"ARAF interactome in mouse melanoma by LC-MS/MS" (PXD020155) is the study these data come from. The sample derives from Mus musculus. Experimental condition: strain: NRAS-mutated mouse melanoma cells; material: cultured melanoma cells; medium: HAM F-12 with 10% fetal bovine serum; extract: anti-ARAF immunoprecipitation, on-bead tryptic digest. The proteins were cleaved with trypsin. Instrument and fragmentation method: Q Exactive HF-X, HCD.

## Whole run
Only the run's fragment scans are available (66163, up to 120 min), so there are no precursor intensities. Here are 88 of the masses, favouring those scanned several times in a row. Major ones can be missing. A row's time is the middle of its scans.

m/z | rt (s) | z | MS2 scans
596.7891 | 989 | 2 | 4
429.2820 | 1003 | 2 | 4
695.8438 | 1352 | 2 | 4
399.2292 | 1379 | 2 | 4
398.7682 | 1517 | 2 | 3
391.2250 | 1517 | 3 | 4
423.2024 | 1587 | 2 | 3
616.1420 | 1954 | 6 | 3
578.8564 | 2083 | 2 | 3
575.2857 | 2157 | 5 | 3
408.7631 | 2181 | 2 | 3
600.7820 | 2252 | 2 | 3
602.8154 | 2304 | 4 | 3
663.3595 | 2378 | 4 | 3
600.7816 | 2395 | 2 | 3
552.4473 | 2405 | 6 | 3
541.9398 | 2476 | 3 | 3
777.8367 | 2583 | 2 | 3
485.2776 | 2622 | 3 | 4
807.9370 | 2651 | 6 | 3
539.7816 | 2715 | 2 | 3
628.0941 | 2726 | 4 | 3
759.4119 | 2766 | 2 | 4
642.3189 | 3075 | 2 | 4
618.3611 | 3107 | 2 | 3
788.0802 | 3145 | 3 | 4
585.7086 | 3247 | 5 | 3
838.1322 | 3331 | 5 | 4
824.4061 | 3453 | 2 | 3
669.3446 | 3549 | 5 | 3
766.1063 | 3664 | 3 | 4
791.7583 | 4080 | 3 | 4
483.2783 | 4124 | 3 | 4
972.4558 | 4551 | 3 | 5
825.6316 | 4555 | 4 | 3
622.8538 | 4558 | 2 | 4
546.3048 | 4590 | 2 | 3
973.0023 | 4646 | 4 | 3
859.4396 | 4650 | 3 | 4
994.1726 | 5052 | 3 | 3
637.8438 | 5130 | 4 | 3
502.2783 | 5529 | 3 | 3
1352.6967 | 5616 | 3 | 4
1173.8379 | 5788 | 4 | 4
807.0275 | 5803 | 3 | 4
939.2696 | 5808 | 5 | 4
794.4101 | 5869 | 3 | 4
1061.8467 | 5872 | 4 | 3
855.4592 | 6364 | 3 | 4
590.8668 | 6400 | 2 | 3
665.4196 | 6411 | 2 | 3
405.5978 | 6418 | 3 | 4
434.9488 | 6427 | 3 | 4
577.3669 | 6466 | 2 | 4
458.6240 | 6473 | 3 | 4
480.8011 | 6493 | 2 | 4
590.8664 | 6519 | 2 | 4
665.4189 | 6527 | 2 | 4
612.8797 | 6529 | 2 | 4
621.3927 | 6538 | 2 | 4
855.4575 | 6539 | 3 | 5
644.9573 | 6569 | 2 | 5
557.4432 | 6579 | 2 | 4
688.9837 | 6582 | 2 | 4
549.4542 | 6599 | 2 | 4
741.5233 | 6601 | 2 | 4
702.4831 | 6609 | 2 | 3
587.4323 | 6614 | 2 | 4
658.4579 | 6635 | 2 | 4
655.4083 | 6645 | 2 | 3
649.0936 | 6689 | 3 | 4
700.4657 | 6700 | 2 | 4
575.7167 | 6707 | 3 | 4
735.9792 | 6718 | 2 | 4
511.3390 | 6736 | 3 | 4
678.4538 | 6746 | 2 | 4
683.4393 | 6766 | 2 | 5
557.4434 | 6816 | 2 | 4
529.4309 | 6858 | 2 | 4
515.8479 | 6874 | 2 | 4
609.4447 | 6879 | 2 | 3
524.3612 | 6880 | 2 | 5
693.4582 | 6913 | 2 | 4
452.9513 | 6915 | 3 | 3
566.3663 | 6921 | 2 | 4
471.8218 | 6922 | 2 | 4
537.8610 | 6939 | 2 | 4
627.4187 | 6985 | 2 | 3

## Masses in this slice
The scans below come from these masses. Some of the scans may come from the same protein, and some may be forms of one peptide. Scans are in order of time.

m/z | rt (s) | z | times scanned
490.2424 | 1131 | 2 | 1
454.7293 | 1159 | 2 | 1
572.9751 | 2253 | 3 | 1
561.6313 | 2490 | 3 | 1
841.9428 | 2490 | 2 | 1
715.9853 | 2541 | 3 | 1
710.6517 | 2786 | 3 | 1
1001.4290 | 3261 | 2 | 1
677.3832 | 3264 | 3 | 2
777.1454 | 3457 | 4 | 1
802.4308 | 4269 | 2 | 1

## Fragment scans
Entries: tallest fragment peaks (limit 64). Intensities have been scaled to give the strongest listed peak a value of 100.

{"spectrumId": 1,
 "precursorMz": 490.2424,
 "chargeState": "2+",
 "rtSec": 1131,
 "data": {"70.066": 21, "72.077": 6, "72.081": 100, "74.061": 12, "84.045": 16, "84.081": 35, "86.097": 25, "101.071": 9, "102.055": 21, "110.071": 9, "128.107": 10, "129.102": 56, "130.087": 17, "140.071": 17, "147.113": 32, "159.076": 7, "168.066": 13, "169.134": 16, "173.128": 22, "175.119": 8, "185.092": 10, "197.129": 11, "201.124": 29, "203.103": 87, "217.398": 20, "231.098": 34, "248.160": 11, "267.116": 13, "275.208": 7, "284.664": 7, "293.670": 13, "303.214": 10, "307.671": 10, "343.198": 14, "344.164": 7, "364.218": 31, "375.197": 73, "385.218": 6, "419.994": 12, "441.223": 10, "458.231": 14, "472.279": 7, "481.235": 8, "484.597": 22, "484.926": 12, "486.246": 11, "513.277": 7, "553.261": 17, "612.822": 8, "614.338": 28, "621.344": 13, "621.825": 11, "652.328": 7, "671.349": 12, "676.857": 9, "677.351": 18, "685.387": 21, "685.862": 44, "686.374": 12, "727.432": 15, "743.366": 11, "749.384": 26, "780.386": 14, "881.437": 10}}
Peaks accounted for: {"70.066": "immonium P", "72.081": "immonium V", "74.061": "a1", "84.045": "immonium E-H2O", "84.081": "immonium K-NH3", "102.055": "immonium E", "129.102": "y1-H2O", "130.087": "y1-NH3", "147.113": "y1", "203.103": "a2", "231.098": "b2", "248.160": "y2", "343.198": "y7-CH4SO++", "344.164": "int(PVM[+15.9949])", "375.197": "y7++", "481.235": "precursor-H2O++", "553.261": "y5", "652.328": "y6", "685.387": "y7-CH4SO", "749.384": "y7"}
Top candidate: TEPVM[+15.9949]GTTK
P(correct): 99%
From: E3 ubiquitin-protein ligase RBBP6 (Rbbp6, P97868)

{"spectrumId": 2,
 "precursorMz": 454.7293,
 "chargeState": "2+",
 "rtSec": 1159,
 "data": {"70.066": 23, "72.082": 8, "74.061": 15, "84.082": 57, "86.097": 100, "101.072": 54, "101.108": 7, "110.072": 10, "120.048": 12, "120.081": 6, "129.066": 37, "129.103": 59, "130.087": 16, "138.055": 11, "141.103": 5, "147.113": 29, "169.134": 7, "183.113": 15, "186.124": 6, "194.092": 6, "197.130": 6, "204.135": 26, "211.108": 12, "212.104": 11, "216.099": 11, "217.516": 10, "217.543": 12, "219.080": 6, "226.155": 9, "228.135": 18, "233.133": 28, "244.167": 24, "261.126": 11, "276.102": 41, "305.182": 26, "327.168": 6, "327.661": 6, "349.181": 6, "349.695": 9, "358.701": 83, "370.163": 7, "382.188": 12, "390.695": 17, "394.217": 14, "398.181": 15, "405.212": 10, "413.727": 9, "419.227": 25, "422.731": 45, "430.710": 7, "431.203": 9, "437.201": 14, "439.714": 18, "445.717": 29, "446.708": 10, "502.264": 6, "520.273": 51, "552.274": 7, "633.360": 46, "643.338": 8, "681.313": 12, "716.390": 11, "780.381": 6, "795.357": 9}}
Peaks accounted for: {"74.061": "immonium T", "84.082": "immonium K-NH3", "86.097": "immonium L/I", "101.072": "a2", "101.108": "immonium K", "129.066": "b2", "129.103": "y1-H2O", "130.087": "y1-NH3", "147.113": "y1", "186.124": "y2-H2O", "204.135": "y2", "212.104": "b3-CH4SO", "216.099": "int(TN)", "219.080": "int(AM[+15.9949])", "233.133": "int(M[+15.9949]L-CO)", "261.126": "int(M[+15.9949]L)", "276.102": "b3", "305.182": "y3", "358.701": "y7-CH4SO++", "382.188": "y7-NH3++", "390.695": "y7++", "419.227": "y4", "422.731": "precursor-CH4SO++", "502.264": "y5-H2O", "520.273": "y5", "633.360": "y6"}
Top candidate: GAM[+15.9949]LTNTGK
P(correct): 99%
From: E3 ubiquitin-protein ligase RBBP6 (Rbbp6, P97868)

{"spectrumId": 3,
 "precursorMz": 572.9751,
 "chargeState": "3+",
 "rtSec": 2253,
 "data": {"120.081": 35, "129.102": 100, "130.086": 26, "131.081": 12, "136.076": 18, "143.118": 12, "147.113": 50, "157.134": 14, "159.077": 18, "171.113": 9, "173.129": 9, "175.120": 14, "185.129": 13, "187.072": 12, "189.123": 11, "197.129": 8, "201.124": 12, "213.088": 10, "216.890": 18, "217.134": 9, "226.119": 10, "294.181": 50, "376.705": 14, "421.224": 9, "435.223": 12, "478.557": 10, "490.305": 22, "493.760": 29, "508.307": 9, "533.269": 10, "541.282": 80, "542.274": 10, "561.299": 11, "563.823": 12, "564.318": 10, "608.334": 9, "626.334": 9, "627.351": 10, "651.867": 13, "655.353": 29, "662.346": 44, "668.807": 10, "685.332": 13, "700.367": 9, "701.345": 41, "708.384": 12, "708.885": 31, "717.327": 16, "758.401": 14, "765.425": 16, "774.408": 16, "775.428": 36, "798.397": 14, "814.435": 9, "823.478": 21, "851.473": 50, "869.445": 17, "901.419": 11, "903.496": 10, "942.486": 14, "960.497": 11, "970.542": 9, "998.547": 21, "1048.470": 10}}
Peaks accounted for: {"129.102": "y1-H2O", "130.086": "y1-NH3", "147.113": "y1", "561.299": "y5", "662.346": "y6", "701.345": "b7", "758.401": "y7-NH3", "775.428": "y7", "814.435": "b8", "903.496": "y8", "942.486": "b9"}
Top candidate: LKAADSDLQITNAQTK
P(correct): 90%
From: E3 ubiquitin-protein ligase RBBP6 (Rbbp6, P97868)

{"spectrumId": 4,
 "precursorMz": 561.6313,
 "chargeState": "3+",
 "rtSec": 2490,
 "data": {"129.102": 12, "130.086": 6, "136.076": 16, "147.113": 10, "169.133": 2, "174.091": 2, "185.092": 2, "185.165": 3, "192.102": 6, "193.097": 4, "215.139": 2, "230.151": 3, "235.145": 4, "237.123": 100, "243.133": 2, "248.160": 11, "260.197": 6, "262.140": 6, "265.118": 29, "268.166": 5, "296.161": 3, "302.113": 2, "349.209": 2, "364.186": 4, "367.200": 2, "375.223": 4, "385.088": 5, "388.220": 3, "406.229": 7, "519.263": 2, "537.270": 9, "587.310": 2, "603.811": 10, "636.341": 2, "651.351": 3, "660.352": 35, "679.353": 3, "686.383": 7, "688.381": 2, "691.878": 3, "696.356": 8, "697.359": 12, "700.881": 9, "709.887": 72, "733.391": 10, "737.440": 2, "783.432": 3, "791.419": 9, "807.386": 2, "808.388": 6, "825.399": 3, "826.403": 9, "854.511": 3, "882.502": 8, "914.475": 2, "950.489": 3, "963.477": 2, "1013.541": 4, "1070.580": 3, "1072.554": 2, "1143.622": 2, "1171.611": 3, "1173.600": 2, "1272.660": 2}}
Peaks accounted for: {"129.102": "y1-H2O", "130.086": "y1-NH3", "136.076": "immonium Y", "147.113": "y1", "230.151": "y2-H2O", "237.123": "a2", "248.160": "y2", "265.118": "b2", "349.209": "y3", "364.186": "b3", "367.200": "y7++", "388.220": "y4-H2O", "406.229": "y4", "519.263": "y5-H2O", "537.270": "y5", "603.811": "y11++", "636.341": "y6", "651.351": "y12-H2O++", "660.352": "y12++", "700.881": "y13-H2O++", "709.887": "y13++", "733.391": "y7", "791.419": "y14++", "950.489": "b8", "963.477": "y9"}
Top candidate: TYVISRTEPVMGTTK
P(correct): 99%
From: E3 ubiquitin-protein ligase RBBP6 (Rbbp6, P97868)

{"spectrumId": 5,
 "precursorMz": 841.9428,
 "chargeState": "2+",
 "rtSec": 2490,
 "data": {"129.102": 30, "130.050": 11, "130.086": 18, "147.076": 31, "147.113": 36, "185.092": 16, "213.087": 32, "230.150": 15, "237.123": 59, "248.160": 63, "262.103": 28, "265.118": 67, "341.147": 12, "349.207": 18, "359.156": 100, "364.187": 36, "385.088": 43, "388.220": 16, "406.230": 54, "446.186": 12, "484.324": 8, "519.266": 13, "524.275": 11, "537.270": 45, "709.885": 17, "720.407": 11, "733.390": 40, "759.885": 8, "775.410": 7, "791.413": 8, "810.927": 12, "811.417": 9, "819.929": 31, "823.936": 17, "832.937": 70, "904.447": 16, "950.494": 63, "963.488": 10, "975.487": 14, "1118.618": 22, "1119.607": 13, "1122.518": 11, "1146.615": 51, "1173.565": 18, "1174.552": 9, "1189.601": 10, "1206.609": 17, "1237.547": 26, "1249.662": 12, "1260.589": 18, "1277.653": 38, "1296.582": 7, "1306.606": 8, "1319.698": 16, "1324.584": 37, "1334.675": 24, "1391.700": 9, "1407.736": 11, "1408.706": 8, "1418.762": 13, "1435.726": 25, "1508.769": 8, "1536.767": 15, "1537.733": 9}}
Same neutral mass as scan 4, at another charge and at about the same time. The peaks in common include scan 4's y2, y3, y4, y5, y7, y9, y13++ and y14++.
Peaks accounted for: {"129.102": "y1-H2O", "130.086": "y1-NH3", "147.113": "y1", "230.150": "y2-H2O", "237.123": "a2", "248.160": "y2", "265.118": "b2", "349.207": "y3", "364.187": "b3", "388.220": "y4-H2O", "406.230": "y4", "524.275": "b9++", "537.270": "y5", "709.885": "y13++", "720.407": "b6", "733.390": "y7", "759.885": "b14-H2O++", "791.413": "y14++", "832.937": "precursor-H2O++", "950.494": "b8", "963.488": "y9", "1118.618": "a10", "1146.615": "b10", "1206.609": "y11", "1249.662": "a11", "1277.653": "b11", "1319.698": "y12", "1334.675": "b12", "1407.736": "a13", "1418.762": "y13", "1435.726": "b13", "1508.769": "a14", "1536.767": "b14"}
Top candidate: TYVISRTEPVMGTTK
P(correct): 99%
From: E3 ubiquitin-protein ligase RBBP6 (Rbbp6, P97868)

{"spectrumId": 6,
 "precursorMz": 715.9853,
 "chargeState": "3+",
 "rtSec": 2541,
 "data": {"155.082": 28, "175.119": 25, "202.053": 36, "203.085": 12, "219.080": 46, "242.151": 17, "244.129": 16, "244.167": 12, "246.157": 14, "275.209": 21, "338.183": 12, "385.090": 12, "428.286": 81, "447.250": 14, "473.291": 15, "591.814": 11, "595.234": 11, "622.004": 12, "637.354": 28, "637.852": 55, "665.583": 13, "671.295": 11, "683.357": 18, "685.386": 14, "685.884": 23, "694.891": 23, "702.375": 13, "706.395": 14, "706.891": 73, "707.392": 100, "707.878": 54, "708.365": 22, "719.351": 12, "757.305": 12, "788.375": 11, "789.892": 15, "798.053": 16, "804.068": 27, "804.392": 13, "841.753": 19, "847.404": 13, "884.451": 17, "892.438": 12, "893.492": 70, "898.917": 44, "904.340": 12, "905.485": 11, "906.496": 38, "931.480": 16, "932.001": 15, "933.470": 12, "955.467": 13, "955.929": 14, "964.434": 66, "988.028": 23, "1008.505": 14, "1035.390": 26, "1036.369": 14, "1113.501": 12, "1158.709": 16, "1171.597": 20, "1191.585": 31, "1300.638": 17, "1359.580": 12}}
Peaks accounted for: {"155.082": "b2-CH4SO", "219.080": "b2", "275.209": "y2", "447.250": "y7++", "683.357": "y5", "719.351": "y11++", "893.492": "y7", "898.917": "y15++", "955.929": "y16-NH3++", "964.434": "y16++", "1008.505": "y8", "1171.597": "y9", "1300.638": "y10"}
Top candidate: AM[+15.9949]MSQSGHEYDPINYMKK
P(correct): 99%
From: E3 ubiquitin-protein ligase RBBP6 (Rbbp6, P97868)

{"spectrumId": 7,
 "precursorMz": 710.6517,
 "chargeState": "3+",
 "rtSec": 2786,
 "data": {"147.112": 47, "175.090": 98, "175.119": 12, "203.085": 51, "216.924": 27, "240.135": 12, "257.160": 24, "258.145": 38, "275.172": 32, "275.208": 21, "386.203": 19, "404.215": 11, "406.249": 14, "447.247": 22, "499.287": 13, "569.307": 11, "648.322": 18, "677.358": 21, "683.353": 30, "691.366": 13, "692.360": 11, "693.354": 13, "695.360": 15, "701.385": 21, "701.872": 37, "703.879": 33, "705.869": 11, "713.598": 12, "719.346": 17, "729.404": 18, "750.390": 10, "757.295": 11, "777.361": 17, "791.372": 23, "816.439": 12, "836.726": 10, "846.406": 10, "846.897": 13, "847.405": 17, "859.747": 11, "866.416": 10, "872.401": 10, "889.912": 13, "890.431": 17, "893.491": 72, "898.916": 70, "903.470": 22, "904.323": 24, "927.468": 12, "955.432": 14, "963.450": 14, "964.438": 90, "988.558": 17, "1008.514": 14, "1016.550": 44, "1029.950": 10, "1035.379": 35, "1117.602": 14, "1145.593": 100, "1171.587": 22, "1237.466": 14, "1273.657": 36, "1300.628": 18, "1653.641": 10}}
Relative to scan 6, the neutral mass is about 16.00 Da lighter. Shared peaks include that scan's y7, y7++, y8, y9, y10, y11++, y15++ and y16++. Moved by the same mass: scan 6's b2 to 203.085.
Peaks accounted for: {"147.112": "y1", "175.090": "a2", "203.085": "b2", "275.208": "y2", "406.249": "y3", "447.247": "y7++", "569.307": "y4", "683.353": "y5", "719.346": "y11++", "791.372": "y13++", "846.406": "y14-H2O++", "846.897": "y14-NH3++", "847.405": "y14-NH3++ isotope", "889.912": "y15-H2O++", "893.491": "y7", "898.916": "y15++", "955.432": "y16-H2O++", "964.438": "y16++", "1008.514": "y8", "1029.950": "y17++", "1171.587": "y9", "1237.466": "b11", "1300.628": "y10"}
Top candidate: AMMSQSGHEYDPINYMKK
P(correct): 99%
From: E3 ubiquitin-protein ligase RBBP6 (Rbbp6, P97868)
Looks chimeric with: SSWRVISSIEQK (2+, m/z 710.38): y2 275.172, y3 404.215, y6 691.366, b6 729.404, b7 816.439, b8 903.470, b9 1016.550, b10 1145.593, b11 1273.657

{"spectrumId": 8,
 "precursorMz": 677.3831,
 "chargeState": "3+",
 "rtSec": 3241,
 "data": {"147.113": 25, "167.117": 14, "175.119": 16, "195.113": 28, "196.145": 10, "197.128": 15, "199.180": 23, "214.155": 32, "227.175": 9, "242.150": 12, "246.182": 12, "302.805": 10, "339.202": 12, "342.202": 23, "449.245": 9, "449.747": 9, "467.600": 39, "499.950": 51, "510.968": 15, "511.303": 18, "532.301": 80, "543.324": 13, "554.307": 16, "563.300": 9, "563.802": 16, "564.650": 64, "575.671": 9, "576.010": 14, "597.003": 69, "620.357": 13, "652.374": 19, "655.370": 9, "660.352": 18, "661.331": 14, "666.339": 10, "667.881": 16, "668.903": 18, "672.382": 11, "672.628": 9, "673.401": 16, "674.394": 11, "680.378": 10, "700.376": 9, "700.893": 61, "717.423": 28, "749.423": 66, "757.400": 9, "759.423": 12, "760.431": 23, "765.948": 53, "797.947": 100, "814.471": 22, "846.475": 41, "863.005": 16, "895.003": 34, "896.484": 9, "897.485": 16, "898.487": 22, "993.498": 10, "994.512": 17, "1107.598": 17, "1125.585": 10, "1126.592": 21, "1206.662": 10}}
Peaks accounted for: {"175.119": "y1", "214.155": "a2", "242.150": "b2", "339.202": "b3", "554.307": "y9++", "563.300": "y4", "564.650": "y15+++", "597.003": "y16+++", "652.374": "y11++", "660.352": "y5", "700.893": "y12++", "717.423": "y13-CH4SO++", "749.423": "y13++", "765.948": "y14-CH4SO++", "797.947": "y14++", "814.471": "y15-CH4SO++", "846.475": "y15++", "863.005": "y16-CH4SO++", "895.003": "y16++", "896.484": "y7-NH3", "1107.598": "y9", "1206.662": "y10"}
Top candidate: QLPPPPPPVPPPRPLM[+15.9949]QR
P(correct): 99%
From: E3 ubiquitin-protein ligase RBBP6 (Rbbp6, P97868)

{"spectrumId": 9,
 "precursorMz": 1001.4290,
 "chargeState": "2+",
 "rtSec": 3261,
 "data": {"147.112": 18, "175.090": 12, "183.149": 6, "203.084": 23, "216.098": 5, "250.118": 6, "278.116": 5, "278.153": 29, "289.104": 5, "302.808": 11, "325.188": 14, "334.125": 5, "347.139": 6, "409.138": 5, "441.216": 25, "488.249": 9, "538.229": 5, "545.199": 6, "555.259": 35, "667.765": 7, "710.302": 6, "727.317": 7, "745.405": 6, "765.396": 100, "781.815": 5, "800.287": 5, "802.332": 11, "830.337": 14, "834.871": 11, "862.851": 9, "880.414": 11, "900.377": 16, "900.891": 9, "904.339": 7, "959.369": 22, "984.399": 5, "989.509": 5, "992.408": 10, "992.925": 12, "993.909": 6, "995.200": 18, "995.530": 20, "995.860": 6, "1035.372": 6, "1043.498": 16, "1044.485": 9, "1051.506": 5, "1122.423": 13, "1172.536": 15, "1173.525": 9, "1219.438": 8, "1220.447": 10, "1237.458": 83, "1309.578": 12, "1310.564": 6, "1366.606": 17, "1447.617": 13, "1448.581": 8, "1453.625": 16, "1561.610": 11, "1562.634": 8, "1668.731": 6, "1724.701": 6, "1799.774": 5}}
Relative to scan 7, this peptide measures about 128.09 Da lighter. The peaks in common include that scan's b2, b11 and y1. Shifted by that mass: that scan's y3 to 278.153 (y2 here), y4 to 441.216 (y3 here), y5 to 555.259 (y4 here), y7 to 765.396 (y6 here), y8 to 880.414 (y7 here).
Peaks accounted for: {"147.112": "y1", "175.090": "a2", "203.084": "b2", "216.098": "int(SQ)", "278.153": "y2", "325.188": "int(PIN)", "334.125": "b3", "347.139": "int(MSQ)", "441.216": "y3", "488.249": "int(PINY)", "538.229": "y4-NH3", "545.199": "int(HEYD)", "555.259": "y4", "667.765": "b12++", "727.317": "y12++", "765.396": "y6", "802.332": "a8", "830.337": "b8", "834.871": "y14++", "862.851": "b15++", "880.414": "y7", "900.377": "y15++", "959.369": "b9", "992.408": "precursor-H2O++", "992.925": "precursor-NH3++", "1043.498": "y8", "1122.423": "b10", "1172.536": "y9", "1219.438": "b11-H2O", "1220.447": "b11-NH3", "1237.458": "b11", "1309.578": "y10", "1366.606": "y11", "1447.617": "b13", "1453.625": "y12", "1561.610": "b14", "1668.731": "y14", "1724.701": "b15", "1799.774": "y15"}
Top candidate: AMMSQSGHEYDPINYMK
P(correct): 99%
From: E3 ubiquitin-protein ligase RBBP6 (Rbbp6, P97868)

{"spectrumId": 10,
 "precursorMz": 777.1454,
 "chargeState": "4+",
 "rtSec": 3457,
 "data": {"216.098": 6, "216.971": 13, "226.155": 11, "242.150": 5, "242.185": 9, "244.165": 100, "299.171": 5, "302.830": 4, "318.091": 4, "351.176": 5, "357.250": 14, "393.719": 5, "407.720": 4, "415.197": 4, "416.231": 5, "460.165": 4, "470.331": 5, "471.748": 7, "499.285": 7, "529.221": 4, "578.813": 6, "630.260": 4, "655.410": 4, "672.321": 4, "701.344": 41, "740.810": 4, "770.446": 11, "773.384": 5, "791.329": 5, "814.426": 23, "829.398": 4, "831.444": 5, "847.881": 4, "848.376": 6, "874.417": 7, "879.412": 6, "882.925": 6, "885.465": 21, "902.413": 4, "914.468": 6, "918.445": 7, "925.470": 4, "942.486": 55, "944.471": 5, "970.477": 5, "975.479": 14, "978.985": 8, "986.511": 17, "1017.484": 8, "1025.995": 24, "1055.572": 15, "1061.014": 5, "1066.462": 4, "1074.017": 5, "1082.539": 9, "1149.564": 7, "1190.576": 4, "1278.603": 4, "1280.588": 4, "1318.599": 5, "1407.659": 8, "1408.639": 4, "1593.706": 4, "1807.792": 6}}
Compared with scan 3, this peptide measures about 1388.65 Da heavier. Shared peaks include scan 3's b7, b8 and b9.
Peaks accounted for: {"216.098": "int(TN)", "226.155": "y2-H2O", "242.150": "int(LQ)", "242.185": "b2", "244.165": "y2", "299.171": "int(NAL)", "318.091": "int(DSD)", "351.176": "b7++", "357.250": "y3", "407.720": "b8++", "470.331": "y4", "471.748": "b9++", "499.285": "b5", "578.813": "b11++", "655.410": "y6", "701.344": "b7", "770.446": "y7", "814.426": "b8", "874.417": "y15-NH3++", "879.412": "b24+++", "882.925": "y15++", "885.465": "y8", "914.468": "b17++", "918.445": "y16++", "925.470": "b9-NH3", "942.486": "b9", "970.477": "b18-NH3++", "975.479": "y17++", "978.985": "b18++", "986.511": "y9", "1017.484": "y18-NH3++", "1025.995": "y18++", "1055.572": "b10", "1074.017": "y19-NH3++", "1082.539": "y19++", "1149.564": "y10", "1278.603": "y11", "1318.599": "b24++", "1407.659": "y12"}
Top candidate: LKAADSDLQITNAQTKEEYTDDNALIPK
P(correct): 99%
From: E3 ubiquitin-protein ligase RBBP6 (Rbbp6, P97868)

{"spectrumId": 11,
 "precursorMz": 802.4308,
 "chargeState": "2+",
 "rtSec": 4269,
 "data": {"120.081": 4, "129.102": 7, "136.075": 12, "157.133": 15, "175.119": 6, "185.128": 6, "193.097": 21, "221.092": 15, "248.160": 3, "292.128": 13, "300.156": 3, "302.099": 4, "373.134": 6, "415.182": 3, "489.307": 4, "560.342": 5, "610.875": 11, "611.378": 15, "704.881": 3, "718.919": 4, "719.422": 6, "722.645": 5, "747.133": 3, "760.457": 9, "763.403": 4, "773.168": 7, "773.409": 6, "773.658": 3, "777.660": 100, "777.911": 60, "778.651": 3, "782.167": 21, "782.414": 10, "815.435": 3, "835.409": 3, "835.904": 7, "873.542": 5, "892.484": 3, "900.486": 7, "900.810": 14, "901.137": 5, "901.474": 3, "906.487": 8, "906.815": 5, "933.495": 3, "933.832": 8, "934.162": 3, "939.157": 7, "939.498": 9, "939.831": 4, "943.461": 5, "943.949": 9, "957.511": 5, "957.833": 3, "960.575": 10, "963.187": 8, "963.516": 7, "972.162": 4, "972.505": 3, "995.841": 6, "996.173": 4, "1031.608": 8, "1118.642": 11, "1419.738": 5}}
Peaks accounted for: {"129.102": "y1-H2O", "157.133": "a2", "185.128": "b2", "248.160": "y2", "300.156": "b3", "415.182": "b4", "489.307": "y4", "560.342": "y5", "760.457": "y7", "873.542": "y8", "960.575": "y9", "1031.608": "y10", "1118.642": "y11", "1419.738": "y14"}
Top candidate: AIDDASASISLAQLTK
P(correct): 90%
From: E3 ubiquitin-protein ligase RBBP6 (Rbbp6, P97868)

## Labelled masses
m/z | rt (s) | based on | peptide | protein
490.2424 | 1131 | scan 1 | TEPVM[+15.9949]GTTK | Rbbp6
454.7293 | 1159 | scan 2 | GAM[+15.9949]LTNTGK | Rbbp6
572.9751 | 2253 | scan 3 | LKAADSDLQITNAQTK | Rbbp6
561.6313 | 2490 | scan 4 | TYVISRTEPVMGTTK | Rbbp6
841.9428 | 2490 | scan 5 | TYVISRTEPVMGTTK | Rbbp6
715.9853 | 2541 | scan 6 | AM[+15.9949]MSQSGHEYDPINYMKK | Rbbp6
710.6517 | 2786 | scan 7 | AMMSQSGHEYDPINYMKK | Rbbp6
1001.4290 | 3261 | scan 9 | AMMSQSGHEYDPINYMK | Rbbp6
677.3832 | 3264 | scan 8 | QLPPPPPPVPPPRPLM[+15.9949]QR | Rbbp6
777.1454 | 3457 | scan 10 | LKAADSDLQITNAQTKEEYTDDNALIPK | Rbbp6
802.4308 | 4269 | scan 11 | AIDDASASISLAQLTK | Rbbp6

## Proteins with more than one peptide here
- Scans 1, 2, 3, 4, 5, 6, 7, 8, 9, 10 and 11: 9 peptides of E3 ubiquitin-protein ligase RBBP6 (Rbbp6, P97868). These scans cover residues 39-66, 86-116, 133-150, 210-218 and 336-353 of its 1790 residues.